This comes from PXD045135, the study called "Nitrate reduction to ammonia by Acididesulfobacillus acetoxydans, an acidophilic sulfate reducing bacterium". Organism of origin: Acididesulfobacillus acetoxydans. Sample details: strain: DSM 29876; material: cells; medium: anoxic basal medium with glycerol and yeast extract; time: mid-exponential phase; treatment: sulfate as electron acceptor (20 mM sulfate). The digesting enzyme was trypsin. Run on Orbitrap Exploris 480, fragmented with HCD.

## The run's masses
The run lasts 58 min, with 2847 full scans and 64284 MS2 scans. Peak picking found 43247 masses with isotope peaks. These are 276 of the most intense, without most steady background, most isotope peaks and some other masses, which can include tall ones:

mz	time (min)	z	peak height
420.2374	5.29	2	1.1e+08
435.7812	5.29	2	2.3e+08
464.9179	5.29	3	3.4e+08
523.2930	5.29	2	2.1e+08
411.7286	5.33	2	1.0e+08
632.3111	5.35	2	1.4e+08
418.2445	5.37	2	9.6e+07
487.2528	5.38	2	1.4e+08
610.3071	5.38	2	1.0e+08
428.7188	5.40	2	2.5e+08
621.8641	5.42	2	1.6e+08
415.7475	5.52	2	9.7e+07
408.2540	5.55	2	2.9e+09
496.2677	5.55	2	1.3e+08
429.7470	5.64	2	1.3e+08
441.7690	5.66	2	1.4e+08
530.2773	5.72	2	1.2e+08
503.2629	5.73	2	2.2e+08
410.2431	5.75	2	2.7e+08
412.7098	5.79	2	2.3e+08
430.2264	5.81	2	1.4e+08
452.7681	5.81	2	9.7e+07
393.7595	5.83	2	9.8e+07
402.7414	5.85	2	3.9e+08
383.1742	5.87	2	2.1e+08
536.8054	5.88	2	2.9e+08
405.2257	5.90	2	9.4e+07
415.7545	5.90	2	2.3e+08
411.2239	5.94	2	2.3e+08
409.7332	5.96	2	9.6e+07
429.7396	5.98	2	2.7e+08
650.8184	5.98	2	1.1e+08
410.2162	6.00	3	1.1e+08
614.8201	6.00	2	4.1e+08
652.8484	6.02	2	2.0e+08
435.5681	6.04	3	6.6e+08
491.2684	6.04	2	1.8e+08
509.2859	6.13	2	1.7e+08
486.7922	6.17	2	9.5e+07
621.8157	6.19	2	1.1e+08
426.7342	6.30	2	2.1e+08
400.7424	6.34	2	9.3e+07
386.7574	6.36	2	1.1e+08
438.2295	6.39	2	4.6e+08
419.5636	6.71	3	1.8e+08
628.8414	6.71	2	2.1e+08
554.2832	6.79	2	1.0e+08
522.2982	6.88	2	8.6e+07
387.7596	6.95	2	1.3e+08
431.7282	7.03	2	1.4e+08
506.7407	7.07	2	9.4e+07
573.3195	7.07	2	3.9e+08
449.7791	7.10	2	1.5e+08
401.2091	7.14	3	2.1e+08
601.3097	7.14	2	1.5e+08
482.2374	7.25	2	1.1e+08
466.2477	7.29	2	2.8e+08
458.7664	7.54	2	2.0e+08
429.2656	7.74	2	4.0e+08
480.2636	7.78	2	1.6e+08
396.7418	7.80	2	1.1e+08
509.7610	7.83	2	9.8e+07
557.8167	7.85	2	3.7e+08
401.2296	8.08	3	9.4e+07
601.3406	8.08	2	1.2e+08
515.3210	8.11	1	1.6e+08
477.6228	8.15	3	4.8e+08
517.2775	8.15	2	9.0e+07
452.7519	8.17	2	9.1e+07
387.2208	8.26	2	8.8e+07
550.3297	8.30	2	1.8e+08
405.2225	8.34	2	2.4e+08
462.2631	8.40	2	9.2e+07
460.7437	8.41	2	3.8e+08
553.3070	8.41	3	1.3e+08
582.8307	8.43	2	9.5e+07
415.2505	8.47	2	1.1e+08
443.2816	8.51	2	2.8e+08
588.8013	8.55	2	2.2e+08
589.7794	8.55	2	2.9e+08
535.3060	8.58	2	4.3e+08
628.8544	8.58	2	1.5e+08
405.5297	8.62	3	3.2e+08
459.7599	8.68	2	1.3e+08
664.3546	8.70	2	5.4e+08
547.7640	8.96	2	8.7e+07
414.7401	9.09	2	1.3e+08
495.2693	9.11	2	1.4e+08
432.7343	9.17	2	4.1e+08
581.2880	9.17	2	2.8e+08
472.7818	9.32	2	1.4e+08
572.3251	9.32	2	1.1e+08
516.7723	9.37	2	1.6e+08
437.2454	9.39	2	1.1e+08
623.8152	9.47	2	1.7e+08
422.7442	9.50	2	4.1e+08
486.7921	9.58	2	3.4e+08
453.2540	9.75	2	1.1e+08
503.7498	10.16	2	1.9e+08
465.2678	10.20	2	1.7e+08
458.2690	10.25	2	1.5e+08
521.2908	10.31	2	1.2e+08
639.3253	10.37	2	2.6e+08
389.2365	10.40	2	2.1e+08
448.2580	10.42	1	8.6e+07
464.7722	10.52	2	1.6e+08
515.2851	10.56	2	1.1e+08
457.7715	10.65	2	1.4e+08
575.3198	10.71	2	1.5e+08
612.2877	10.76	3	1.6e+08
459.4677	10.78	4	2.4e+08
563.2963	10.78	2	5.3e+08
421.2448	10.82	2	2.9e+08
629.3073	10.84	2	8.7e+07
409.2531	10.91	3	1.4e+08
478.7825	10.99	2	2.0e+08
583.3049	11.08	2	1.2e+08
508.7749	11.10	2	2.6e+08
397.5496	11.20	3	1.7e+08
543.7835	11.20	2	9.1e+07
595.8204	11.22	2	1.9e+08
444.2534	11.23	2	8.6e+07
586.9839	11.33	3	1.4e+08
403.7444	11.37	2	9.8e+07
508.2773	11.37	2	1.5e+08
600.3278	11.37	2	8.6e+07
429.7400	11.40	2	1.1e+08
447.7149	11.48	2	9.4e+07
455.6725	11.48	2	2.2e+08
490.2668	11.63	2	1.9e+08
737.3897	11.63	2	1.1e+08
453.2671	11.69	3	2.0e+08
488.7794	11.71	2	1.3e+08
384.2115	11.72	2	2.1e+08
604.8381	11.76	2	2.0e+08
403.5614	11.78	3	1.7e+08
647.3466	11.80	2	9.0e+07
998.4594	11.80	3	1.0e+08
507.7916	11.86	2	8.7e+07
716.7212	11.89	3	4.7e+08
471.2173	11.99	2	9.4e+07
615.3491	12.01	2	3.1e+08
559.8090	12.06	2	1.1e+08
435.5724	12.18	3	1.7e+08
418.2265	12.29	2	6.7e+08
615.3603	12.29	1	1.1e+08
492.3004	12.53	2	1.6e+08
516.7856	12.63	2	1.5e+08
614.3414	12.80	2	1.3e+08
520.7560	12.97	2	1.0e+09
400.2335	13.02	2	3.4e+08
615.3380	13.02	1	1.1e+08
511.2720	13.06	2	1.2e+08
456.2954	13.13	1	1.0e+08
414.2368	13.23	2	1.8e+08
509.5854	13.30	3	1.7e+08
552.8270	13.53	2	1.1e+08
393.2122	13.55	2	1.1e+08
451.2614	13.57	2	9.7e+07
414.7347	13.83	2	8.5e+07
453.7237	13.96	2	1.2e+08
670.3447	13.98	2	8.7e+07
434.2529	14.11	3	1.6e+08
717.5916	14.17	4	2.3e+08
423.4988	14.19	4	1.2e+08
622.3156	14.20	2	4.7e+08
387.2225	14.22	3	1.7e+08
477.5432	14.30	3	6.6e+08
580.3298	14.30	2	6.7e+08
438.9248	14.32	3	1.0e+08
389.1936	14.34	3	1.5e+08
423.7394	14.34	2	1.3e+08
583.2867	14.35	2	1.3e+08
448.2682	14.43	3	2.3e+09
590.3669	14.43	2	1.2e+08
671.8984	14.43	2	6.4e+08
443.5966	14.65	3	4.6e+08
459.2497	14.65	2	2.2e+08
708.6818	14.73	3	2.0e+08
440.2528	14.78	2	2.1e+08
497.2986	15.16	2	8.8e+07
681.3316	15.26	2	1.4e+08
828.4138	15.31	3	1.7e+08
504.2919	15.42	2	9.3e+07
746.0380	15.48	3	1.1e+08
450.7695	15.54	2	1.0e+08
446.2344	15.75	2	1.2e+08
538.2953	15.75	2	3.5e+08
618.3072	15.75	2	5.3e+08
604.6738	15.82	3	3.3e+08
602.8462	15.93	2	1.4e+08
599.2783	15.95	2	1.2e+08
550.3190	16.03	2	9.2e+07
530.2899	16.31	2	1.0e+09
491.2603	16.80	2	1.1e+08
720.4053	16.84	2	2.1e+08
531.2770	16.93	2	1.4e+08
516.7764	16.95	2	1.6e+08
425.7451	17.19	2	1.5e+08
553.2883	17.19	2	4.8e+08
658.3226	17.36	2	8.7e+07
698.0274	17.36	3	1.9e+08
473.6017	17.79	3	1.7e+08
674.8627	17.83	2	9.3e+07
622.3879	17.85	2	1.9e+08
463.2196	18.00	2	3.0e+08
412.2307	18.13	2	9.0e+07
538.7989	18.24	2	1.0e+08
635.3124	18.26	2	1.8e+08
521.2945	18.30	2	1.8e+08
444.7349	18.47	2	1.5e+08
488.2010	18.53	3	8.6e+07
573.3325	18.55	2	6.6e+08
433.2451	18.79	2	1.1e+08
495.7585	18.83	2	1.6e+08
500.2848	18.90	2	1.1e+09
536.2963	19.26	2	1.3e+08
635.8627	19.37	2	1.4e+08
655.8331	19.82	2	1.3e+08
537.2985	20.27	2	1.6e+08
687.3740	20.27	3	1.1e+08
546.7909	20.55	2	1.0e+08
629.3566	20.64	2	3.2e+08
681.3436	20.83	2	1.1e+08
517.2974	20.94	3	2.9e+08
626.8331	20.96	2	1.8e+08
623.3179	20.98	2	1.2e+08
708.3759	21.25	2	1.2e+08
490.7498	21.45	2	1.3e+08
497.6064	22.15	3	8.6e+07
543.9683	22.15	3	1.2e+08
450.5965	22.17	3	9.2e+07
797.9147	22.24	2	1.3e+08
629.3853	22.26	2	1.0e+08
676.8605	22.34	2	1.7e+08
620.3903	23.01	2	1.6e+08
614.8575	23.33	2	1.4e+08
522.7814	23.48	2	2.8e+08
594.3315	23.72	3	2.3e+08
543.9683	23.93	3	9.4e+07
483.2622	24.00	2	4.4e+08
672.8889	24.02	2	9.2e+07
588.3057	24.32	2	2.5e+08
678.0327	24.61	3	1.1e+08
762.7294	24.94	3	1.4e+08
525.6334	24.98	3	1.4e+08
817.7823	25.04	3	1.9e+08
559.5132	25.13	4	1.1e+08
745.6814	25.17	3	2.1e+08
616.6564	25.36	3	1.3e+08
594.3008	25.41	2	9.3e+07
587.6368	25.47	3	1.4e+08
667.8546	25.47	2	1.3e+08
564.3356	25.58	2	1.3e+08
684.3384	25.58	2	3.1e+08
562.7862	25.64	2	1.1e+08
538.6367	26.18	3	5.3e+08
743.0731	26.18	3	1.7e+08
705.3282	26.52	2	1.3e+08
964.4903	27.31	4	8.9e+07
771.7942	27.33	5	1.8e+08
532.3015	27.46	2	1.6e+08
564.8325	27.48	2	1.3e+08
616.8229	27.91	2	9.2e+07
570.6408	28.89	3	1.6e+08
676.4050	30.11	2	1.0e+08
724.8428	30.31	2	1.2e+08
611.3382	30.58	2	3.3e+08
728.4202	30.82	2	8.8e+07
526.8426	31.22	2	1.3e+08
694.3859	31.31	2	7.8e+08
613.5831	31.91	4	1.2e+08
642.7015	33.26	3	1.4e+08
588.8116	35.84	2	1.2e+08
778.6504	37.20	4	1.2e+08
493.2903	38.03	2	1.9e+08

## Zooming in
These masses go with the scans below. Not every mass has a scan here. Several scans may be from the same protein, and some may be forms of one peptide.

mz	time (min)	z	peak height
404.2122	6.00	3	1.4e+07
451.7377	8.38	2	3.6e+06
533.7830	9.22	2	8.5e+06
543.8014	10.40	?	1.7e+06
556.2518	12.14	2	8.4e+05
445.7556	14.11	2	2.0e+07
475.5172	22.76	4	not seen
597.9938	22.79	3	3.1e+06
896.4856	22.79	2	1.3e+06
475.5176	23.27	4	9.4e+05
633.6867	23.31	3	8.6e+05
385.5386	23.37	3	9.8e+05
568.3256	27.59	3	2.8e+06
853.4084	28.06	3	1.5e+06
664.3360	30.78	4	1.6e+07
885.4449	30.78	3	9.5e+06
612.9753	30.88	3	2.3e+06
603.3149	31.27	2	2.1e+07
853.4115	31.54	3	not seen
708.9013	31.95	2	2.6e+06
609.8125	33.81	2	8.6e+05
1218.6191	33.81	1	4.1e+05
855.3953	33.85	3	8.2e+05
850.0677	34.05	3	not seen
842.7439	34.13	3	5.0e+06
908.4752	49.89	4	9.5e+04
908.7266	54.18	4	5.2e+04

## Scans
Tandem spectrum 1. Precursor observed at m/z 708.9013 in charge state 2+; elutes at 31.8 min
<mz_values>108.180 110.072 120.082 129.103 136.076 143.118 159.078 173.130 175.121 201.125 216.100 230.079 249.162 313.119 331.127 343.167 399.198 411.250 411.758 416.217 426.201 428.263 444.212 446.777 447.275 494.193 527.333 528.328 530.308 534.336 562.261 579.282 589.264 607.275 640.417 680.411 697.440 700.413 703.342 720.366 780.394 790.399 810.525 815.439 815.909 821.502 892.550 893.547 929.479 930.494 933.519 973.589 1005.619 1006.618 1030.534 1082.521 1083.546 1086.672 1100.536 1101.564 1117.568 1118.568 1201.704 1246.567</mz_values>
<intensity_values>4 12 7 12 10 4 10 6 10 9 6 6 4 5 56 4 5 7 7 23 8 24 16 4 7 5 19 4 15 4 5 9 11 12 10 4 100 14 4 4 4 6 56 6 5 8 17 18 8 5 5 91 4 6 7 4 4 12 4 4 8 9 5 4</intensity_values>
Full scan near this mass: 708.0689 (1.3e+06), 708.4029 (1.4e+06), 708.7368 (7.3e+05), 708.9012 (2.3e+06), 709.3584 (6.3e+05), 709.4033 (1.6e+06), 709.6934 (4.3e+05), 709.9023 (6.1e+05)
Peak labels: {"175.121": "y(1)", "428.263": "y(4)", "527.333": "y(5)", "640.417": "y(6)", "697.440": "y(7)", "810.525": "y(8)", "973.589": "y(9)", "1086.672": "y(10)", "1201.704": "y(11)", "159.078": "b(2)", "216.100": "b(3)", "331.127": "b(4)", "444.212": "b(5)", "607.275": "b(6)", "720.366": "b(7)", "680.411": "y(7)-NH3", "313.119": "b(4)-H2O", "426.201": "b(5)-H2O", "589.264": "b(6)-H2O", "416.217": "a(5)", "579.282": "a(6)", "230.079": "internal-GGD", "136.076": "imm Y"}
Best hit: TGGDIYIGIVGPVR
Conf.: secure, 99%
Alternatives: nothing close
Probable second peptide in the scan: NQRPLVLAISTNDGLGLNAR, 3+, precursor 708.07. Ions: y(5) 530.308, y(7) 700.413, y(8) 815.439, b(7) 821.502, y(10) 1030.534, y(11) 1117.568

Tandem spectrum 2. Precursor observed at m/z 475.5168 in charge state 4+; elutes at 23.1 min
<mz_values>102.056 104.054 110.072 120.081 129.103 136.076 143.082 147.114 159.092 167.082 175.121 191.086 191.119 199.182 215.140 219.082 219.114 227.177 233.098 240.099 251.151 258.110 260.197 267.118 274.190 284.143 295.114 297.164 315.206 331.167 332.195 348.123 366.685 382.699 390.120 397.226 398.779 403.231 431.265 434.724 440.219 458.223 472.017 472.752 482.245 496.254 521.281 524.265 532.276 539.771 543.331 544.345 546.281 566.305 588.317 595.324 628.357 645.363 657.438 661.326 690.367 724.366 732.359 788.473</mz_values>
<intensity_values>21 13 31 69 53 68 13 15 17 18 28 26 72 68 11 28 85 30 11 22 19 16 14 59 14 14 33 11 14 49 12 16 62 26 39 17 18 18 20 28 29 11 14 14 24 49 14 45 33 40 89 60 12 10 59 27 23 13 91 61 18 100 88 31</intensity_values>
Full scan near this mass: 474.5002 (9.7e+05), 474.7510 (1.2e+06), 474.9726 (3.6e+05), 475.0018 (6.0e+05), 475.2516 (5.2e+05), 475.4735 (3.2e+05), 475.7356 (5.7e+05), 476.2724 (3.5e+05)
Peak labels: {"175.121": "y(1)", "274.190": "y(2)", "403.231": "y(3)", "532.276": "y(4)", "645.363": "y(5)", "102.056": "imm E", "159.092": "imm W"}
Best hit: AKKEWDKLSPAIEEVR
Conf.: probable, 90%
Alternatives: nothing close

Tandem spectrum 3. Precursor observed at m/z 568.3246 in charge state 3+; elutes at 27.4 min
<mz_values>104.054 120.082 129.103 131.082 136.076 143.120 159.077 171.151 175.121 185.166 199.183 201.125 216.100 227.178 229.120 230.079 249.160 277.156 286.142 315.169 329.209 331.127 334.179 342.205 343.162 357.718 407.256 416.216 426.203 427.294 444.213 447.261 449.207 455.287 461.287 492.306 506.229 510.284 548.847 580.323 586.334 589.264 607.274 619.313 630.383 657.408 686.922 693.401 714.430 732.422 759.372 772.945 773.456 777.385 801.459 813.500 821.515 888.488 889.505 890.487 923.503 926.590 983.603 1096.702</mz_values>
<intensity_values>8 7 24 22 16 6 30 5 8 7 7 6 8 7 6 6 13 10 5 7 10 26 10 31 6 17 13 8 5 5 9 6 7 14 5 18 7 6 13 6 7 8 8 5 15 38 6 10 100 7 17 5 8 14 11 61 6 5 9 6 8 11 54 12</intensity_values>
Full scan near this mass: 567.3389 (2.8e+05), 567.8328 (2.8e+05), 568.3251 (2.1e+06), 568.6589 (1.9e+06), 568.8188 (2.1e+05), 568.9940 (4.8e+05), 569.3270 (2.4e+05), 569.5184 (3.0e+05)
Relative to scan 1, the neutral mass is about 286.16 Da heavier. Recurring here: that scan's b(2), b(3), b(4), b(5) and b(6). Shifted by that mass: that scan's y(1) to 461.287 (y(4) here), y(4) to 714.430 (y(7) here), y(5) to 813.500 (y(8) here), y(6) to 926.590 (y(9) here), y(7) to 983.603 (y(10) here).
Peak labels: {"461.287": "y(4)", "657.408": "y(6)", "329.209": "y(6) 2+", "714.430": "y(7)", "357.718": "y(7) 2+", "813.500": "y(8)", "407.256": "y(8) 2+", "926.590": "y(9)", "983.603": "y(10)", "492.306": "y(10) 2+", "1096.702": "y(11)", "548.847": "y(11) 2+", "630.383": "y(12) 2+", "686.922": "y(13) 2+", "772.945": "y(15) 2+", "801.459": "y(16) 2+", "159.077": "b(2)", "216.100": "b(3)", "331.127": "b(4)", "444.213": "b(5)", "607.274": "b(6)", "777.385": "b(8)", "129.103": "y(1)-H2O", "455.287": "y(9)-NH3 2+", "426.203": "b(5)-H2O", "589.264": "b(6)-H2O", "759.372": "b(8)-H2O", "131.082": "a(2)", "416.216": "a(5)", "201.125": "internal-DI-CO", "229.120": "internal-DI", "230.079": "internal-GGD", "249.160": "internal-IY-CO", "277.156": "internal-IY", "286.142": "internal-GDI", "334.179": "internal-YIG", "343.162": "internal-GGDI", "447.261": "internal-IYIG", "449.207": "internal-GDIY", "136.076": "imm Y"}
Best hit: TGGDIYIGIVGPVRTGK
Conf.: secure, 99%
Alternatives: nothing close

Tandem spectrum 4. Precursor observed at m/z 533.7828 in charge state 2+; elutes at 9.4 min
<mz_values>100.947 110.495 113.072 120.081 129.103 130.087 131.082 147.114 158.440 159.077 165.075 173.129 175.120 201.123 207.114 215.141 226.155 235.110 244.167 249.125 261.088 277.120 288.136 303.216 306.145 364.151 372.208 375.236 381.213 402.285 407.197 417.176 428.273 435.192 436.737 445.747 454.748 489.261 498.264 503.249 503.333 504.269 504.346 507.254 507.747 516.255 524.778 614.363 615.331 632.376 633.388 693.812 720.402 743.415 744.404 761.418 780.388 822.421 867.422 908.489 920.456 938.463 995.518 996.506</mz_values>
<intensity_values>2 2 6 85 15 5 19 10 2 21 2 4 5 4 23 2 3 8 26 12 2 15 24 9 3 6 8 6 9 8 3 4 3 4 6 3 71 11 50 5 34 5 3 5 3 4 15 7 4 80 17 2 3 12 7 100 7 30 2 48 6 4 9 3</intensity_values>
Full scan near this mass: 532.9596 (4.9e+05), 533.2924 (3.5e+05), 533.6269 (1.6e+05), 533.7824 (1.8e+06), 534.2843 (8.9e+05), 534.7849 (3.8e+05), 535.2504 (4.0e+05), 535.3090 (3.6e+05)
Peak labels: {"147.114": "y(1)", "303.216": "y(2)", "402.285": "y(3)", "503.333": "y(4)", "632.376": "y(5)", "761.418": "y(6)", "381.213": "y(6) 2+", "908.489": "y(7)", "454.748": "y(7) 2+", "995.518": "y(8)", "498.264": "y(8) 2+", "159.077": "b(2)", "306.145": "b(3)", "435.192": "b(4)", "920.456": "b(8)", "129.103": "y(1)-H2O", "130.087": "y(1)-NH3", "614.363": "y(5)-H2O", "743.415": "y(6)-H2O", "372.208": "y(6)-H2O 2+", "445.747": "y(7)-H2O 2+", "489.261": "y(8)-H2O 2+", "288.136": "b(3)-H2O", "417.176": "b(4)-H2O", "131.082": "a(2)", "407.197": "a(4)", "524.778": "prec-H2O 2+", "173.129": "internal-TV-CO", "201.123": "internal-TV", "207.114": "internal-SF-CO", "235.110": "internal-SF", "249.125": "internal-FE-CO", "277.120": "internal-FE", "364.151": "internal-SFE", "120.081": "imm F"}
Best hit: ASFEETVRK
Conf.: secure, 99%
Alternatives: nothing close

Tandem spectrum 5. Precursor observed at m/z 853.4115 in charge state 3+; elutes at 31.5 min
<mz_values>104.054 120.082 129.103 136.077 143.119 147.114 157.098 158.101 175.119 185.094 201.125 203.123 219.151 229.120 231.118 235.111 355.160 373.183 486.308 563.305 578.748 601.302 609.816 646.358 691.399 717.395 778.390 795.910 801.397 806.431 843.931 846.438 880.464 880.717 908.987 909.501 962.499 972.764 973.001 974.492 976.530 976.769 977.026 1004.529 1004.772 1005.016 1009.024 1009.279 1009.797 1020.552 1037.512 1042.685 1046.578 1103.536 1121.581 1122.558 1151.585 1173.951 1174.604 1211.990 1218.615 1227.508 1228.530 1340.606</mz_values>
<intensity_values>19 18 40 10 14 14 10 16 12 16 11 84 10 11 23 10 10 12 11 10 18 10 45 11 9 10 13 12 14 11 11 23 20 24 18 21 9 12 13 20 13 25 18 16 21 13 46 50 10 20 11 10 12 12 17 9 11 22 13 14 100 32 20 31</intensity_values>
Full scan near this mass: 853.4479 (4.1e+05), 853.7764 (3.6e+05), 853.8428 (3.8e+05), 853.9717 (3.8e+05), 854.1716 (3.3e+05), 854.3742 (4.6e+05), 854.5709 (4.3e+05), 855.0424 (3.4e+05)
Peak labels: {"175.119": "y(1)", "646.358": "y(6)", "717.395": "y(7)", "846.438": "y(8)", "974.492": "y(9)", "1121.581": "y(10)", "1218.615": "y(11)", "609.816": "y(11) 2+", "231.118": "b(2)", "235.111": "b(4) 2+", "578.748": "b(9) 2+", "1227.508": "b(10)", "1340.606": "b(11)", "1103.536": "y(10)-H2O", "601.302": "y(11)-NH3 2+", "203.123": "a(2)", "104.054": "imm M", "120.082": "imm F"}
Best hit: MVHTPW(+31.99)NEEAIPFQEAAEIGTR
Conf.: outside chance, 35%
Alternatives: something else (favoured, 65%)

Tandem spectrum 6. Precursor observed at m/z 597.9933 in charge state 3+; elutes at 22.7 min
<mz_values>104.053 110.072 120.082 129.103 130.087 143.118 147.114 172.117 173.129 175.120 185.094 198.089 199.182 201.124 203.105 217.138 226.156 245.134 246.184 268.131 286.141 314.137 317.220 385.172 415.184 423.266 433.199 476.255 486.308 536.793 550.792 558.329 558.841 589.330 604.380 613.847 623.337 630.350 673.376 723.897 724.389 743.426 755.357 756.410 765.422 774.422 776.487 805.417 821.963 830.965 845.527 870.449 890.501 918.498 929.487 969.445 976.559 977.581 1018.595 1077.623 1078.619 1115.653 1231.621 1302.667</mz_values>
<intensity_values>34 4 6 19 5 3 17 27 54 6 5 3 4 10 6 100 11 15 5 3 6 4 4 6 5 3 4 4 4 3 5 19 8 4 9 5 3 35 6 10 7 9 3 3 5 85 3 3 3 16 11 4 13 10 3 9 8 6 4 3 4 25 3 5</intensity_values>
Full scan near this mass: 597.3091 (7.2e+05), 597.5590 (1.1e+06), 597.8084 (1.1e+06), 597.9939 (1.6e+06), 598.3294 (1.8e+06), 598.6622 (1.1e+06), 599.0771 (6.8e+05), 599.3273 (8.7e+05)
Peak labels: {"147.114": "y(1)", "246.184": "y(2)", "317.220": "y(3)", "630.350": "y(6)", "743.426": "y(7)", "890.501": "y(8)", "1018.595": "y(9)", "1115.653": "y(10)", "558.329": "y(10) 2+", "673.376": "y(12) 2+", "723.897": "y(13) 2+", "774.422": "y(14) 2+", "830.965": "y(15) 2+", "245.134": "b(2)", "129.103": "y(1)-H2O", "130.087": "y(1)-NH3", "613.847": "y(11)-H2O 2+", "765.422": "y(14)-H2O 2+", "821.963": "y(15)-H2O 2+", "217.138": "a(2)", "185.094": "internal-PS", "203.105": "internal-TT", "226.156": "internal-PK", "314.137": "internal-PSE", "385.172": "internal-PSEA", "433.199": "internal-TTTE", "486.308": "internal-PKFI", "104.053": "imm M", "120.082": "imm F"}
Best hit: MITTTEPKFIPSEAVK
Conf.: secure, 99%
Alternatives: nothing close

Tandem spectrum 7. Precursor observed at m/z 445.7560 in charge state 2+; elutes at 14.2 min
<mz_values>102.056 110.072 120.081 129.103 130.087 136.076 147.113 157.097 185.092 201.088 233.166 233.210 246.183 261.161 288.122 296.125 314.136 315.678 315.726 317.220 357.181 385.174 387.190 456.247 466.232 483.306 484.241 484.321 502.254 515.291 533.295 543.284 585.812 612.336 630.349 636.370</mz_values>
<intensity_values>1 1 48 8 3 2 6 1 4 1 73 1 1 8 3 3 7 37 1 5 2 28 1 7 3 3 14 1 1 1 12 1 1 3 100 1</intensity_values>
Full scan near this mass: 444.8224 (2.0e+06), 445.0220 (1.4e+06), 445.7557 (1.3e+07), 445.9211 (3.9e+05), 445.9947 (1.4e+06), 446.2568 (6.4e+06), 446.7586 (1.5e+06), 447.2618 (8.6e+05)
Relative to scan 6, this peptide measures about 901.46 Da lighter. Shared peaks include scan 6's y(1), y(2), y(3) and y(6).
Peak labels: {"147.113": "y(1)", "246.183": "y(2)", "317.220": "y(3)", "533.295": "y(5)", "630.349": "y(6)", "315.678": "y(6) 2+", "261.161": "b(2)", "129.103": "y(1)-H2O", "130.087": "y(1)-NH3", "612.336": "y(6)-H2O", "233.166": "a(2)", "157.097": "internal-PS-CO", "185.092": "internal-PS", "201.088": "internal-EA", "288.122": "internal-SEA", "296.125": "internal-PSE-H2O", "314.136": "internal-PSE", "385.174": "internal-PSEA", "387.190": "internal-SEAV", "484.241": "internal-PSEAV", "102.056": "imm E", "120.081": "imm F"}
Best hit: FIPSEAVK
Conf.: secure, 98%
Alternatives: nothing close

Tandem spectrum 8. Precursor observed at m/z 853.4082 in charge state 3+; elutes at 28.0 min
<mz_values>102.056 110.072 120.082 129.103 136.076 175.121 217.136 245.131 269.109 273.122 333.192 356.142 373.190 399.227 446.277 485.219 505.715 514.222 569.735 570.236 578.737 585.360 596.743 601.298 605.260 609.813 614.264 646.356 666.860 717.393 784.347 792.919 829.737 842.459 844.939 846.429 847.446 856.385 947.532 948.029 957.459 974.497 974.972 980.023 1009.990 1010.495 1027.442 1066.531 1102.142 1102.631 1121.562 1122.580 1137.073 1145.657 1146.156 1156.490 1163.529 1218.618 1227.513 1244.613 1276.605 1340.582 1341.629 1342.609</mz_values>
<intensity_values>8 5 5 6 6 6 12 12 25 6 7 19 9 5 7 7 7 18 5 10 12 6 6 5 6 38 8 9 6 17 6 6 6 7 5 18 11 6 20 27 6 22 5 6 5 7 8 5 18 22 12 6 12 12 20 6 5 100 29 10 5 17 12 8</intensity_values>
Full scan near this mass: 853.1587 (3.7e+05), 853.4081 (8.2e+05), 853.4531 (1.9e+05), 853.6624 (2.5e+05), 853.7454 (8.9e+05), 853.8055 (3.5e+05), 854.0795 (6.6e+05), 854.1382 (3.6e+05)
Peak labels: {"175.121": "y(1)", "333.192": "y(3)", "446.277": "y(4)", "646.356": "y(6)", "717.393": "y(7)", "846.429": "y(8)", "974.497": "y(9)", "1121.562": "y(10)", "1218.618": "y(11)", "609.813": "y(11) 2+", "485.219": "b(4)", "784.347": "b(6)", "1027.442": "b(8)", "514.222": "b(8) 2+", "1156.490": "b(9)", "578.737": "b(9) 2+", "1227.513": "b(10)", "614.264": "b(10) 2+", "1340.582": "b(11)", "957.459": "y(9)-NH3", "601.298": "y(11)-NH3 2+", "505.715": "b(8)-NH3 2+", "569.735": "b(9)-H2O 2+", "570.236": "b(9)-NH3 2+", "605.260": "b(10)-H2O 2+", "1276.605": "b(11)-CH4SO", "217.136": "internal-PF-CO", "245.131": "internal-PF", "373.190": "internal-PFQ", "102.056": "imm E", "110.072": "imm H", "120.082": "imm F"}
Best hit: M(+15.99)VHTPW(+15.99)NEEAIPFQEAAEIGTR
Conf.: favoured, 65%
Alternatives: MVH(+15.99)TPW(+15.99)NEEAIPFQEAAEIGTR (outside chance, 5%); something else (outside chance, 30%)

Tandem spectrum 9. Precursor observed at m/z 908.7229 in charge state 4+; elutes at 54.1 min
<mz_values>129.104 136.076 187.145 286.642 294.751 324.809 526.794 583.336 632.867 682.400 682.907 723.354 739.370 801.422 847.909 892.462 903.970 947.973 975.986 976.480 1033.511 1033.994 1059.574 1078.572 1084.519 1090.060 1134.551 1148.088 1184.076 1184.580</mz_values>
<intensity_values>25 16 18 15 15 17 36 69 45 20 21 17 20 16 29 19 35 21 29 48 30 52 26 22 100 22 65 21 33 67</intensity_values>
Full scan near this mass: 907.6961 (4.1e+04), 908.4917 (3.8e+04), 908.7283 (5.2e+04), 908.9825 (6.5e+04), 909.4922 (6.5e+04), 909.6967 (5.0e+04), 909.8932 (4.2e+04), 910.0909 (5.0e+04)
Peak labels: {"739.370": "y(12) 2+", "975.986": "y(17) 2+", "1033.511": "y(18) 2+", "1134.551": "y(20) 2+", "1184.076": "y(21) 2+", "526.794": "b(10) 2+", "583.336": "b(11) 2+", "632.867": "b(12) 2+", "682.400": "b(13) 2+", "903.970": "prec-H2O 4+", "136.076": "imm Y", "682.907": "b(13) 2+ 13C", "976.480": "y(17) 2+ 13C", "1184.580": "y(21) 2+ 13C"}
Best hit: KVITDHSTIGIVVTTDGSITDIPREAYLDSEER as its M+1 isotope
Conf.: outside chance, 25%
Alternatives: something else (favoured, 75%)

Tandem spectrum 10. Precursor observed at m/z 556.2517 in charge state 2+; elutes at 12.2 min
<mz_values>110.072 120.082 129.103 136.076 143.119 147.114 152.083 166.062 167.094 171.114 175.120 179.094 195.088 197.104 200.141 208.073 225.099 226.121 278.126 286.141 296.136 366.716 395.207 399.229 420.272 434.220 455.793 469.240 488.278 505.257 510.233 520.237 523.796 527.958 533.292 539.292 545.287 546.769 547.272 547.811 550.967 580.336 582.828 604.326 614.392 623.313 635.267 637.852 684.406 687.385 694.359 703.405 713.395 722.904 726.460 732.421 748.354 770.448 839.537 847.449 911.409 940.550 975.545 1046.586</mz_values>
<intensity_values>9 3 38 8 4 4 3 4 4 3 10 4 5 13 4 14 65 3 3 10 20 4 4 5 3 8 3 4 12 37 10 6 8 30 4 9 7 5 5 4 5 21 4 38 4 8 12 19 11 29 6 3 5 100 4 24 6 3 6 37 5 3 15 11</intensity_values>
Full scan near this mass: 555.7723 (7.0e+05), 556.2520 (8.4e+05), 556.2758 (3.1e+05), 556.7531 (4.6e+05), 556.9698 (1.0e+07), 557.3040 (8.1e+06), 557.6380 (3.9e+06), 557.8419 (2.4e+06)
Peak labels: {"175.120": "y(1)", "520.237": "y(4)", "635.267": "y(5)", "748.354": "y(6)", "911.409": "y(7)", "136.076": "imm Y"}
Best hit: EAYLDSEER
Conf.: probable, 90%
Alternatives: nothing close
Probable second peptide in the scan: SHAVDLAKDKVAMQR, 3+, precursor 556.97. Ions: b(2) 225.099, b(3) 296.136, b(4) 395.207, y(3) 434.220, y(4) 505.257, b(5) 510.233, y(5) 604.326, b(6) 623.313, b(7) 694.359, y(6) 732.421, y(7) 847.449, y(8) 975.545, y(9) 1046.586

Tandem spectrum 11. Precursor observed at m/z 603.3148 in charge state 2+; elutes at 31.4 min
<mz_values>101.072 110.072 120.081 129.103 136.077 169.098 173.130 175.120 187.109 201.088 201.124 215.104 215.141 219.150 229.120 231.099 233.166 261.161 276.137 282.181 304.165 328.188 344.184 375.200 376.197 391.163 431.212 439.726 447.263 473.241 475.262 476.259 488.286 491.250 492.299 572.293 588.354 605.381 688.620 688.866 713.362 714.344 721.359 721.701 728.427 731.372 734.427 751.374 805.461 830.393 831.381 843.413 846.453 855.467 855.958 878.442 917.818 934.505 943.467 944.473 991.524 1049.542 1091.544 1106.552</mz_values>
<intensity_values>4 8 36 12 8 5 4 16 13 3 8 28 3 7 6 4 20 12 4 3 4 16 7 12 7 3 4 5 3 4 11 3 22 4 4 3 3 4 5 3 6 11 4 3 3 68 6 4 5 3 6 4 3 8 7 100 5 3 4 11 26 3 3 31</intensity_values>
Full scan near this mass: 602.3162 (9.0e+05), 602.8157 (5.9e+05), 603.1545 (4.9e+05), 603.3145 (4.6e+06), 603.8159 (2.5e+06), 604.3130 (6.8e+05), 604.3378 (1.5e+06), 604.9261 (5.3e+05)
Peak labels: {"175.120": "y(1)", "304.165": "y(2)", "375.200": "y(3)", "488.286": "y(4)", "731.372": "y(6)", "878.442": "y(7)", "439.726": "y(7) 2+", "991.524": "y(8)", "1106.552": "y(9)", "215.104": "b(2)", "328.188": "b(3)", "475.262": "b(4)", "713.362": "y(6)-H2O", "714.344": "y(6)-NH3", "431.212": "y(7)-NH3 2+", "187.109": "a(2)", "447.263": "a(4)", "201.088": "internal-AE", "201.124": "internal-DI-CO", "229.120": "internal-DI", "233.166": "internal-IF-CO", "261.161": "internal-IF", "276.137": "internal-FQ", "391.163": "internal-FQD", "101.072": "imm Q", "120.081": "imm F"}
Best hit: VDIFQDIAER
Conf.: secure, 99%
Alternatives: nothing close

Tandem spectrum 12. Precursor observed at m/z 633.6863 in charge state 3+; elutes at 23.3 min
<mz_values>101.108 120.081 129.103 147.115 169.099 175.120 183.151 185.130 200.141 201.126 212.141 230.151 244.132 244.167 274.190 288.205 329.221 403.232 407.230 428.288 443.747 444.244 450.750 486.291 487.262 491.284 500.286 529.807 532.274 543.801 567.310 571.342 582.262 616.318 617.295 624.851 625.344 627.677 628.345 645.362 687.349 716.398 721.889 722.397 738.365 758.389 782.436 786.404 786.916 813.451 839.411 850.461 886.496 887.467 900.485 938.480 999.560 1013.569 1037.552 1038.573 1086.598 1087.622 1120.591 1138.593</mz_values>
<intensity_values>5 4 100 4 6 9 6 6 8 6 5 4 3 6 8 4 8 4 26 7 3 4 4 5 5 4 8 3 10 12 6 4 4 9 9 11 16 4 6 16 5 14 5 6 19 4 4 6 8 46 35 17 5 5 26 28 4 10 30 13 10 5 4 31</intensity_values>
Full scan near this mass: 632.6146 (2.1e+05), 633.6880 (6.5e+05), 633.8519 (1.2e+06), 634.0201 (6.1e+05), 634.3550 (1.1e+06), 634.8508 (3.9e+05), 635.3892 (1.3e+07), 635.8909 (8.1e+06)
Same neutral mass as scan 2, in a different charge state and at about the same time. Recurring here: that scan's y(1), y(2), y(3), y(4) and y(5).
Peak labels: {"175.120": "y(1)", "274.190": "y(2)", "403.232": "y(3)", "532.274": "y(4)", "645.362": "y(5)", "716.398": "y(6)", "813.451": "y(7)", "407.230": "y(7) 2+", "900.485": "y(8)", "450.750": "y(8) 2+", "1013.569": "y(9)", "571.342": "y(10) 2+", "721.889": "y(12) 2+", "786.404": "y(13) 2+", "850.461": "y(14) 2+", "567.310": "y(14) 3+", "200.141": "b(2)", "758.389": "b(6)", "443.747": "b(7) 2+", "999.560": "b(8)", "500.286": "b(8) 2+", "1086.598": "b(9)", "543.801": "b(9) 2+", "625.344": "b(5)-H2O", "491.284": "b(8)-H2O 2+", "627.677": "prec-H2O 3+", "101.108": "imm K", "722.397": "y(12) 2+ 13C"}
Best hit: AKKEWDKLSPAIEEVR
Conf.: secure, 99%
Alternatives: nothing close
Probable second peptide in the scan: KTVVTGVEMFR, 2+, precursor 633.85. Ions: b(2) 230.151, b(3) 329.221, b(4) 428.288, y(6) 738.365, y(7) 839.411, y(8) 938.480, y(9) 1037.552, y(10) 1138.593

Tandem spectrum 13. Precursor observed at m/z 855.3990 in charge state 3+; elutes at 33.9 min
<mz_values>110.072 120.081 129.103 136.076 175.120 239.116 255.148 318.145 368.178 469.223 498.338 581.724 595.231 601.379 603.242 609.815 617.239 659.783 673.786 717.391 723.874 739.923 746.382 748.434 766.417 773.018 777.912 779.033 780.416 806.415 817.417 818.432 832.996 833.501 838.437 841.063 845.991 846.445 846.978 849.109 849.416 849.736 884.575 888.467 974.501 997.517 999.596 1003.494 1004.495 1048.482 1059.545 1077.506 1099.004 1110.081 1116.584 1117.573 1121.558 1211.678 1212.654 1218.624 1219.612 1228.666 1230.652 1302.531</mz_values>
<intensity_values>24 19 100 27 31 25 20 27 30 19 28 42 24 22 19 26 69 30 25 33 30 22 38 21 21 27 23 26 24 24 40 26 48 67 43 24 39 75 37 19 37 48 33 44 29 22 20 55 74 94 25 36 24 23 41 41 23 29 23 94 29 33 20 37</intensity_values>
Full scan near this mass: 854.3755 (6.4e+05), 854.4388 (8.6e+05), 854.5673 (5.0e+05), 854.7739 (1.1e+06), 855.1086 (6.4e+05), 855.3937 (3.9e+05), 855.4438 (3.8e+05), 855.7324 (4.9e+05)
Peak labels: {"175.120": "y(1)", "717.391": "y(7)", "846.445": "y(8)", "974.501": "y(9)", "1121.558": "y(10)", "1218.624": "y(11)", "609.815": "y(11) 2+", "1048.482": "y(18) 2+", "1099.004": "y(19) 2+", "368.178": "b(3)", "469.223": "b(4)", "581.724": "b(9) 2+", "617.239": "b(10) 2+", "673.786": "b(11) 2+", "110.072": "imm H", "120.081": "imm F"}
Best hit: MVHTPWNEEAIPFQEAAEIGTR with a potassium ion in place of a proton (+37.956 Da) (unlocalised)
Conf.: uncertain, 40%
Alternatives: something else (uncertain, 60%)

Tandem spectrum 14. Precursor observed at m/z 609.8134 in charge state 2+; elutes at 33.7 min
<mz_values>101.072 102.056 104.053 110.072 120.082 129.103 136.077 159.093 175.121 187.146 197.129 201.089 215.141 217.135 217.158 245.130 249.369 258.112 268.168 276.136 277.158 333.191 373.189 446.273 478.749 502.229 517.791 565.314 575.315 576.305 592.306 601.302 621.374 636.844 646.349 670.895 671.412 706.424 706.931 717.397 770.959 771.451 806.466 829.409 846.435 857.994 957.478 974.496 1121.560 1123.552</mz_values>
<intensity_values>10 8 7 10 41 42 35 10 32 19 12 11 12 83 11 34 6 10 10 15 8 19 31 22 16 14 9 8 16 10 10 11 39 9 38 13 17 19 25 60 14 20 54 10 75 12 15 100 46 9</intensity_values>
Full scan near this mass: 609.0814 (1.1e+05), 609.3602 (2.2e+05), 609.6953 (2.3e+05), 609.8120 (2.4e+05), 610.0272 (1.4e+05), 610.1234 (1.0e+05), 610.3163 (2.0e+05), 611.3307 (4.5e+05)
Peak labels: {"175.121": "y(1)", "333.191": "y(3)", "446.273": "y(4)", "575.315": "y(5)", "646.349": "y(6)", "717.397": "y(7)", "846.435": "y(8)", "974.496": "y(9)", "1121.560": "y(10)", "245.130": "b(2)", "373.189": "b(3)", "502.229": "b(4)", "829.409": "y(8)-NH3", "957.478": "y(9)-NH3", "478.749": "y(9)-H2O 2+", "217.135": "a(2)", "601.302": "prec-NH3 2+", "201.089": "internal-EA", "258.112": "internal-QE", "276.136": "internal-FQ", "101.072": "imm Q", "102.056": "imm E", "120.082": "imm F"}
Best hit: PFQEAAEIGTR
Conf.: secure, 99%
Alternatives: nothing close

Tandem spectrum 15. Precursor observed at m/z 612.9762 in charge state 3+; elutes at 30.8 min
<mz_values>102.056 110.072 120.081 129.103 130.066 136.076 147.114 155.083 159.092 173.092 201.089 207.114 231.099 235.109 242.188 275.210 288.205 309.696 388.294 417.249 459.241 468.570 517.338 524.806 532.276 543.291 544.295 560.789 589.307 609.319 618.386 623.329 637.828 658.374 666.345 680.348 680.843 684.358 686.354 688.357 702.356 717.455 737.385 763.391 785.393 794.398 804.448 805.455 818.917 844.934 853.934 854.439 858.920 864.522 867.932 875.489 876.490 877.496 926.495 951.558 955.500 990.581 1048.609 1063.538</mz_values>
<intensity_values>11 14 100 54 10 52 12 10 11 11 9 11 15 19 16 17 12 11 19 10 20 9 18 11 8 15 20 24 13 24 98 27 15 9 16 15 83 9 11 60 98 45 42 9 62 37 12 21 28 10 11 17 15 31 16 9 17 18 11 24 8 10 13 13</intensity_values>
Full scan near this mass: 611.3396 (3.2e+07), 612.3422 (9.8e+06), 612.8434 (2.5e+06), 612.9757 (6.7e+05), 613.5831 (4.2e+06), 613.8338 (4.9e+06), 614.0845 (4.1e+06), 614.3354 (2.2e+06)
Peak labels: {"288.205": "y(2)", "417.249": "y(3)", "532.276": "y(4)", "623.329": "y(10) 2+", "680.843": "y(11) 2+", "737.385": "y(12) 2+", "818.917": "y(13) 2+", "854.439": "y(14) 2+", "201.089": "b(2)", "102.056": "a(1)", "173.092": "a(2)", "136.076": "imm Y"}
Best hit: EAYLDSEERVIDELR
Conf.: secure, 99%
Alternatives: nothing close

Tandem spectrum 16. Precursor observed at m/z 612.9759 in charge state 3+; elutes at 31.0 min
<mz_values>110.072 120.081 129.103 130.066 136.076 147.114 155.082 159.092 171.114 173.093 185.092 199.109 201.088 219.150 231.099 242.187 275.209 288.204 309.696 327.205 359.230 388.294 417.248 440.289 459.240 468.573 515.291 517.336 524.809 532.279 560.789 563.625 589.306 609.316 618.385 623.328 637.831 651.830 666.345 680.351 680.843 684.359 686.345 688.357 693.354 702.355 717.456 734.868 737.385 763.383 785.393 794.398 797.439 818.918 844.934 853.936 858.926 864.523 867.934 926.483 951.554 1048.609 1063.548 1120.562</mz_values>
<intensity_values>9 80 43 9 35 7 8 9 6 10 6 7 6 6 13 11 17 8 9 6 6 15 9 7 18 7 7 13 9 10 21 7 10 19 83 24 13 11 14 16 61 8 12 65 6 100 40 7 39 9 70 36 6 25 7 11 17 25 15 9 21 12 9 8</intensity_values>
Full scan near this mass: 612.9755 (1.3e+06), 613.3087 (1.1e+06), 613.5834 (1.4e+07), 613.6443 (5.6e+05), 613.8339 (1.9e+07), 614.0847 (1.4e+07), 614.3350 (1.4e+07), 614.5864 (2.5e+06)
Same precursor as scan 15 and at about the same time. Shared peaks include that scan's b(2), y(2), y(3), y(4), y(10) 2+, y(11) 2+, y(12) 2+ and y(13) 2+.
Peak labels: {"288.204": "y(2)", "417.248": "y(3)", "532.279": "y(4)", "515.291": "y(8) 2+", "623.328": "y(10) 2+", "680.843": "y(11) 2+", "737.385": "y(12) 2+", "818.918": "y(13) 2+", "201.088": "b(2)", "173.093": "a(2)", "136.076": "imm Y"}
Best hit: EAYLDSEERVIDELR
Conf.: secure, 99%
Alternatives: nothing close

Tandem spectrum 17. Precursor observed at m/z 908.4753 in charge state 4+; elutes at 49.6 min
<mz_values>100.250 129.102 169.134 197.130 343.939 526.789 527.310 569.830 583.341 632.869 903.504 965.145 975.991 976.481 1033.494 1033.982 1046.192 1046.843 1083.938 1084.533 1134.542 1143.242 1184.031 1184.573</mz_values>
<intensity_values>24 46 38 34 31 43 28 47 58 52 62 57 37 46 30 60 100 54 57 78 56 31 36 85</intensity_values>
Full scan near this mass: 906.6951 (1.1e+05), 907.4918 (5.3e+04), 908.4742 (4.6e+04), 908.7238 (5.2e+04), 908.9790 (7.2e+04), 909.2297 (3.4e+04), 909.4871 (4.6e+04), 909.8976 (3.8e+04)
Peak labels: {"975.991": "y(17) 2+", "1033.494": "y(18) 2+", "1134.542": "y(20) 2+", "526.789": "b(10) 2+", "583.341": "b(11) 2+", "632.869": "b(12) 2+"}
Best hit: KVITDHSTIGIVVTTDGSITDIPREAYLDSEER
Conf.: uncertain, 60%
Alternatives: something else (uncertain, 40%)

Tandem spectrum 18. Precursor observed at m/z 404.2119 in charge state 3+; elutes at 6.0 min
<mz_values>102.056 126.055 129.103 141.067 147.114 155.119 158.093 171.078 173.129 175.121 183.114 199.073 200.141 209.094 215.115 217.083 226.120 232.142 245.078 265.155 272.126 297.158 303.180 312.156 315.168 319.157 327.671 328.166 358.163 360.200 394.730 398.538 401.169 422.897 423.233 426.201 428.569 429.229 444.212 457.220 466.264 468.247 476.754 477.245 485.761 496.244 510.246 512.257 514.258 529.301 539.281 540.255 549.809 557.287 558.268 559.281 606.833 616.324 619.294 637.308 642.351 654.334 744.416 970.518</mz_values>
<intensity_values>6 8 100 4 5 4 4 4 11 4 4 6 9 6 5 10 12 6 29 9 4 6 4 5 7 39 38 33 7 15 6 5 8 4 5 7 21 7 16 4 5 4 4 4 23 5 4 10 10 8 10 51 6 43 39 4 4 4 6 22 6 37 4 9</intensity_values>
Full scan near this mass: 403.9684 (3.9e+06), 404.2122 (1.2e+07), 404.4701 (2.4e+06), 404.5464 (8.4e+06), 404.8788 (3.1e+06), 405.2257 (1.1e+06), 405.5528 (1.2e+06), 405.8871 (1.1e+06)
Peak labels: {"175.121": "y(1)", "232.142": "y(2)", "303.180": "y(3)", "360.200": "y(4)", "429.229": "y(5)", "215.115": "y(5) 2+", "654.334": "y(7)", "327.671": "y(7) 2+", "200.141": "b(2)", "315.168": "b(3)", "444.212": "b(4)", "557.287": "b(5)", "158.093": "y(1)-NH3", "540.255": "y(6)-NH3", "637.308": "y(7)-NH3", "319.157": "y(7)-NH3 2+", "183.114": "b(2)-NH3", "297.158": "b(3)-H2O", "426.201": "b(4)-H2O", "539.281": "b(5)-H2O", "510.246": "b(11)-NH3 2+", "529.301": "a(5)", "398.538": "prec-NH3 3+", "217.083": "internal-DE-CO", "226.120": "internal-PQ", "245.078": "internal-DE", "358.163": "internal-DEL", "468.247": "internal-ELPQ", "102.056": "imm E"}
Best hit: AKDELPQS(-18.01)GAGR
Conf.: probable, 85%
Alternatives: something else (outside chance, 15%)

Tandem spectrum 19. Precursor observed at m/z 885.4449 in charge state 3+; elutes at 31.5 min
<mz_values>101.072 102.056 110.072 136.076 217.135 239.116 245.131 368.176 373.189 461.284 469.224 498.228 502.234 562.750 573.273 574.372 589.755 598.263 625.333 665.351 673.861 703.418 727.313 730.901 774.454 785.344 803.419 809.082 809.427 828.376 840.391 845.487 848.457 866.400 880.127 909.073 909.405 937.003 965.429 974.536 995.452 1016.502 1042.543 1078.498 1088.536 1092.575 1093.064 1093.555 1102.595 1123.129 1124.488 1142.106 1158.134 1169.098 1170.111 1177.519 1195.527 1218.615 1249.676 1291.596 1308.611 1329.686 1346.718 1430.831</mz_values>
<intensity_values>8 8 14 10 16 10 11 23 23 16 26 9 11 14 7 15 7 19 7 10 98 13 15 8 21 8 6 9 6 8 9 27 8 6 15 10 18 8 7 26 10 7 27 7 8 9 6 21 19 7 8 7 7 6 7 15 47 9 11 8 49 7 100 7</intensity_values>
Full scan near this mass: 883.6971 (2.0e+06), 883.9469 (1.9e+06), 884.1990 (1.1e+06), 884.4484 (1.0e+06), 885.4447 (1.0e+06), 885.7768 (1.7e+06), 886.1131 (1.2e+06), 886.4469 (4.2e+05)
Peak labels: {"461.284": "y(4)", "574.372": "y(5)", "703.418": "y(6)", "774.454": "y(7)", "845.487": "y(8)", "974.536": "y(9)", "1102.595": "y(10)", "1249.676": "y(11)", "625.333": "y(11) 2+", "1346.718": "y(12)", "673.861": "y(12) 2+", "1093.555": "y(19) 2+", "368.176": "b(3)", "469.224": "b(4)", "866.400": "b(7)", "995.452": "b(8)", "498.228": "b(8) 2+", "1124.488": "b(9)", "562.750": "b(9) 2+", "1195.527": "b(10)", "598.263": "b(10) 2+", "1308.611": "b(11)", "1329.686": "y(12)-NH3", "665.351": "y(12)-NH3 2+", "1177.519": "b(10)-H2O", "589.755": "b(10)-NH3 2+", "1291.596": "b(11)-NH3", "1088.536": "b(19)-H2O 2+", "217.135": "internal-PF-CO", "239.116": "internal-HT", "245.131": "internal-PF", "373.189": "internal-PFQ", "502.234": "internal-PFQE", "573.273": "internal-PFQEA", "727.313": "internal-PWNEEA", "101.072": "imm Q", "102.056": "imm E", "110.072": "imm H"}
Best hit: MVHTPWNEEAIPFQEAAEIGTRK
Conf.: secure, 99%
Alternatives: nothing close

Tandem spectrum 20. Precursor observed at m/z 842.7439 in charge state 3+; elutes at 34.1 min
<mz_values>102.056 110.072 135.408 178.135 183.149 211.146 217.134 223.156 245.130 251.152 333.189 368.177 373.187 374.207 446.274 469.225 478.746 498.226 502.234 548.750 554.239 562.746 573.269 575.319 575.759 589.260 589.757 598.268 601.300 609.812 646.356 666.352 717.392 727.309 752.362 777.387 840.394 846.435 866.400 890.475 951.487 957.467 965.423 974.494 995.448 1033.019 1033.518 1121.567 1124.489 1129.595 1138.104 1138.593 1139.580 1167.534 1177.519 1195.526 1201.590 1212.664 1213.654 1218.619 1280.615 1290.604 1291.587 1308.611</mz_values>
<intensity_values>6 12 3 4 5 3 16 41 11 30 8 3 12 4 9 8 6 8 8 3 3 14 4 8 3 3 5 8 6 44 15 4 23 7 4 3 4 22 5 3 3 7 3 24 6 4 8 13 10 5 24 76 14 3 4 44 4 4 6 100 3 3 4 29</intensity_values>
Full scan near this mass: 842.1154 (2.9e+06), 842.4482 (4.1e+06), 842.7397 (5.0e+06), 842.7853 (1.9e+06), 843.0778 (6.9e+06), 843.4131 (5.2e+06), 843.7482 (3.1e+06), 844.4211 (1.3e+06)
Relative to scan 19, this peptide measures about 128.10 Da lighter. The peaks in common include scan 19's b(7), b(8), b(8) 2+, b(9), b(9) 2+, b(10), b(10) 2+ and b(11). Moved by the same mass: that scan's y(4) to 333.189 (y(3) here), y(5) to 446.274 (y(4) here), y(6) to 575.319 (y(5) here), y(7) to 646.356 (y(6) here), y(8) to 717.392 (y(7) here).
Peak labels: {"333.189": "y(3)", "446.274": "y(4)", "575.319": "y(5)", "646.356": "y(6)", "717.392": "y(7)", "846.435": "y(8)", "974.494": "y(9)", "1121.567": "y(10)", "1218.619": "y(11)", "609.812": "y(11) 2+", "666.352": "y(12) 2+", "368.177": "b(3)", "469.225": "b(4)", "752.362": "b(6)", "866.400": "b(7)", "995.448": "b(8)", "498.226": "b(8) 2+", "1124.489": "b(9)", "562.746": "b(9) 2+", "1195.526": "b(10)", "598.268": "b(10) 2+", "1308.611": "b(11)", "957.467": "y(9)-NH3", "478.746": "y(9)-H2O 2+", "1201.590": "y(11)-NH3", "601.300": "y(11)-NH3 2+", "554.239": "b(9)-NH3 2+", "1177.519": "b(10)-H2O", "589.260": "b(10)-H2O 2+", "589.757": "b(10)-NH3 2+", "1290.604": "b(11)-H2O", "1291.587": "b(11)-NH3", "1167.534": "a(10)", "1280.615": "a(11)", "183.149": "internal-IP-CO", "211.146": "internal-IP", "217.134": "internal-PF-CO", "245.130": "internal-PF", "373.187": "internal-PFQ", "502.234": "internal-PFQE", "573.269": "internal-PFQEA", "727.309": "internal-PWNEEA", "102.056": "imm E", "110.072": "imm H"}
Best hit: MVHTPWNEEAIPFQEAAEIGTR
Conf.: secure, 99%
Alternatives: nothing close

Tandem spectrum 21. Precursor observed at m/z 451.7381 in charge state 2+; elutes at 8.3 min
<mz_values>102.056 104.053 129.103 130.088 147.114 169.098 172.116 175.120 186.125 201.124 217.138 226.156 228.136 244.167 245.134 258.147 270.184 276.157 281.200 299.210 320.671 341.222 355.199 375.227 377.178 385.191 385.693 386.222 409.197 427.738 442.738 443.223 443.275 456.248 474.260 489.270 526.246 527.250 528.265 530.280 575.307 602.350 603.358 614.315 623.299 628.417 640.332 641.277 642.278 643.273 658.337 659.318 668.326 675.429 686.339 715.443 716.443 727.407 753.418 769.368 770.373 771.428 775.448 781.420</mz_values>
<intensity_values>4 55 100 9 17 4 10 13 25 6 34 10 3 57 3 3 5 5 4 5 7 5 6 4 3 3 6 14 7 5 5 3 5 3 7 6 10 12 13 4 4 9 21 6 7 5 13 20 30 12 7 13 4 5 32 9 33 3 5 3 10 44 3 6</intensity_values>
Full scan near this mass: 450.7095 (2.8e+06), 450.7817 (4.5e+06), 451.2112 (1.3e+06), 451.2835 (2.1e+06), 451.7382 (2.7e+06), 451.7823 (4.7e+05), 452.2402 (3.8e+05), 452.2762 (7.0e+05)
Compared with scan 6, this peptide measures about 889.50 Da lighter. The peaks in common include scan 6's b(2) and y(1). Moved by the same mass, divided by the ion's charge: scan 6's y(15) 2+ to 386.222 (y(7) 2+ here).
Peak labels: {"147.114": "y(1)", "244.167": "y(2)", "474.260": "y(4)", "575.307": "y(5)", "771.428": "y(7)", "386.222": "y(7) 2+", "245.134": "b(2)", "129.103": "y(1)-H2O", "130.088": "y(1)-NH3", "226.156": "y(2)-H2O", "355.199": "y(3)-H2O", "456.248": "y(4)-H2O", "640.332": "y(6)-H2O", "320.671": "y(6)-H2O 2+", "753.418": "y(7)-H2O", "217.138": "a(2)", "442.738": "prec-H2O 2+", "443.223": "prec-NH3 2+", "102.056": "imm E", "104.053": "imm M"}
Best hit: MIT(-18.01)TTEPK
Conf.: probable, 85%
Alternatives: something else (outside chance, 15%)

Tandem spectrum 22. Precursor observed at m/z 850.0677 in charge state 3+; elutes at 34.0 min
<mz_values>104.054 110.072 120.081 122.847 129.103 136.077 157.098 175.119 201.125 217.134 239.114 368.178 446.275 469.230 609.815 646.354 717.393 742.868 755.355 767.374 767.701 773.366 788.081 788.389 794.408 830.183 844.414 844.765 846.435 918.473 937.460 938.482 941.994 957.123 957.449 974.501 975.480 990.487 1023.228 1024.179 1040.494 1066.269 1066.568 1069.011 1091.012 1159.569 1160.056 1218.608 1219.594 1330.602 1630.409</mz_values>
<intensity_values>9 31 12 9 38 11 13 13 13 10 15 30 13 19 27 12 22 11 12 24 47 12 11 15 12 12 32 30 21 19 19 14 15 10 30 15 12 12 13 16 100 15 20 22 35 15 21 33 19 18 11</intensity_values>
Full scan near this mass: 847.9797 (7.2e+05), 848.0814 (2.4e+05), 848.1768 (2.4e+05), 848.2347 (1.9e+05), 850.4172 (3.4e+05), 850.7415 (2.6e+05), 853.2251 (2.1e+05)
Peak labels: {"175.119": "y(1)", "446.275": "y(4)", "646.354": "y(6)", "717.393": "y(7)", "846.435": "y(8)", "974.501": "y(9)", "1218.608": "y(11)", "609.815": "y(11) 2+", "1040.494": "y(18) 2+", "1091.012": "y(19) 2+", "1159.569": "y(20) 2+", "773.366": "y(20) 3+", "368.178": "b(3)", "469.230": "b(4)", "1330.602": "b(11)", "957.449": "y(9)-NH3", "844.414": "prec-NH3 3+", "239.114": "internal-HT", "104.054": "imm M", "110.072": "imm H", "120.081": "imm F"}
Best hit: MVHTPWNEEAIPFQEAAEIGTR, carrying a sodium ion in place of a proton (+21.982 Da) at an undetermined site
Conf.: uncertain, 40%
Alternatives: something else (uncertain, 60%)

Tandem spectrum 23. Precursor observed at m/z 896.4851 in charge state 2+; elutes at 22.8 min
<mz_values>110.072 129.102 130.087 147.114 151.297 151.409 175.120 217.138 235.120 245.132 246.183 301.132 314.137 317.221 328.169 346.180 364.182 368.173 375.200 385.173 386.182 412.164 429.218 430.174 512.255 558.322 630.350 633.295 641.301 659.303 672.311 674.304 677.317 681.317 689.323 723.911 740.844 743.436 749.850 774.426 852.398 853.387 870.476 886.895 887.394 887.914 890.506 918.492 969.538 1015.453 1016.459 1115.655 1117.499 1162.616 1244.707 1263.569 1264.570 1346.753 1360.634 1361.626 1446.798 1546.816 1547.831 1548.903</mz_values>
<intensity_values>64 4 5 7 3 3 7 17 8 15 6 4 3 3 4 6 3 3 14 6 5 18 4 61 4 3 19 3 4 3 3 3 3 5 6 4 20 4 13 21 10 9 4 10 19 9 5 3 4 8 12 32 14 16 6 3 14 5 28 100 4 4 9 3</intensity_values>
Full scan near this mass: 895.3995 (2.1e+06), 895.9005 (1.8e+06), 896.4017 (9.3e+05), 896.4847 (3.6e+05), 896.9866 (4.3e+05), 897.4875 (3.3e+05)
The same neutral mass as scan 6, in a different charge state and at about the same time. Shared peaks include scan 6's y(3), y(6), y(7), y(8), y(10), y(10) 2+, y(13) 2+ and y(14) 2+.
Peak labels: {"147.114": "y(1)", "246.183": "y(2)", "317.221": "y(3)", "630.350": "y(6)", "743.436": "y(7)", "890.506": "y(8)", "1115.655": "y(10)", "558.322": "y(10) 2+", "1244.707": "y(11)", "1446.798": "y(13)", "723.911": "y(13) 2+", "1547.831": "y(14)", "774.426": "y(14) 2+", "245.132": "b(2)", "346.180": "b(3)", "677.317": "b(6)", "1162.616": "b(10)", "1546.816": "b(14)", "129.102": "y(1)-H2O", "130.087": "y(1)-NH3", "328.169": "b(3)-H2O", "429.218": "b(4)-H2O", "659.303": "b(6)-H2O", "217.138": "a(2)", "314.137": "internal-PSE", "385.173": "internal-PSEA"}
Best hit: MITTTEPKFIPSEAVK
Conf.: secure, 99%
Alternatives: nothing close
Probable second peptide in the scan: EYHPFTYYGAADAER, 2+, precursor 895.40. Ions: y(1) 175.120, y(3) 375.200, b(3) 430.174, y(7) 689.323, y(9) 1015.453, y(11) 1263.569, y(12) 1360.634

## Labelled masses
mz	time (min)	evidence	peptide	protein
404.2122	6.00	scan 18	AKDELPQS(-18.01)GAGR	Stage IV sporulation protein A (A0A8S0Y3G1)
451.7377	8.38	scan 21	MIT(-18.01)TTEPK	Stage IV sporulation protein A (A0A8S0Y3G1)
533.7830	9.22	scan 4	ASFEETVRK	Stage IV sporulation protein A (A0A8S0Y3G1)
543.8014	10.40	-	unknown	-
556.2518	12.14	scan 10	EAYLDSEER	Stage IV sporulation protein A (A0A8S0Y3G1)
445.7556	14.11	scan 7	FIPSEAVK	Stage IV sporulation protein A (A0A8S0Y3G1)
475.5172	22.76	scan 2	AKKEWDKLSPAIEEVR	Stage IV sporulation protein A (A0A8S0Y3G1)
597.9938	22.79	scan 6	MITTTEPKFIPSEAVK	Stage IV sporulation protein A (A0A8S0Y3G1)
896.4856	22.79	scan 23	MITTTEPKFIPSEAVK	Stage IV sporulation protein A (A0A8S0Y3G1)
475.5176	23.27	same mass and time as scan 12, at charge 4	AKKEWDKLSPAIEEVR	Stage IV sporulation protein A (A0A8S0Y3G1)
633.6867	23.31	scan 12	AKKEWDKLSPAIEEVR	Stage IV sporulation protein A (A0A8S0Y3G1)
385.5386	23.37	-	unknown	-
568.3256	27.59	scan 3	TGGDIYIGIVGPVRTGK	Stage IV sporulation protein A (A0A8S0Y3G1)
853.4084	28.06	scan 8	M(+15.99)VHTPW(+15.99)NEEAIPFQEAAEIGTR (uncertain)	Stage IV sporulation protein A (A0A8S0Y3G1), if the peptide is right
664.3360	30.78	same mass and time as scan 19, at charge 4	MVHTPWNEEAIPFQEAAEIGTRK	Stage IV sporulation protein A (A0A8S0Y3G1)
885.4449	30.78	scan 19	MVHTPWNEEAIPFQEAAEIGTRK	Stage IV sporulation protein A (A0A8S0Y3G1)
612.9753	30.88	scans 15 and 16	EAYLDSEERVIDELR	Stage IV sporulation protein A (A0A8S0Y3G1)
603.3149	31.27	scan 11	VDIFQDIAER	Stage IV sporulation protein A (A0A8S0Y3G1)
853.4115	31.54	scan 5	MVHTPW(+31.99)NEEAIPFQEAAEIGTR (only a guess)	Stage IV sporulation protein A (A0A8S0Y3G1), if the peptide is right
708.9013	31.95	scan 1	TGGDIYIGIVGPVR	Stage IV sporulation protein A (A0A8S0Y3G1)
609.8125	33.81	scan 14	PFQEAAEIGTR	Stage IV sporulation protein A (A0A8S0Y3G1)
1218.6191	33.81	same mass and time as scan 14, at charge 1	PFQEAAEIGTR	Stage IV sporulation protein A (A0A8S0Y3G1)
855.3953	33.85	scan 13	MVHTPWNEEAIPFQEAAEIGTR, carrying a potassium ion in place of a proton (+37.956 Da) at an undetermined site (only a guess)	Stage IV sporulation protein A (A0A8S0Y3G1), if the peptide is right
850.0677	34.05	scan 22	MVHTPWNEEAIPFQEAAEIGTR and a sodium ion in place of a proton (+21.982 Da), position not fixed by the fragments (only a guess)	Stage IV sporulation protein A (A0A8S0Y3G1), if the peptide is right
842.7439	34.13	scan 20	MVHTPWNEEAIPFQEAAEIGTR	Stage IV sporulation protein A (A0A8S0Y3G1)
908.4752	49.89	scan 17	KVITDHSTIGIVVTTDGSITDIPREAYLDSEER (uncertain)	Stage IV sporulation protein A (A0A8S0Y3G1), if the peptide is right
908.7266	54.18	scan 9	KVITDHSTIGIVVTTDGSITDIPREAYLDSEER as its M+1 isotope (only a guess)	Stage IV sporulation protein A (A0A8S0Y3G1), if the peptide is right

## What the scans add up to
- Scans 1, 2, 3, 4, 6, 7, 10, 11, 12, 14, 15, 16, 18, 19, 20, 21 and 23: 14 peptides of Stage IV sporulation protein A (DEACI_2607, A0A8S0Y3G1). These scans cover residues 4-30, 55-82, 119-141, 165-179, 262-270 and 348-363 of its 494 residues. Scans 5, 8, 9, 13, 17 and 22 may belong here too.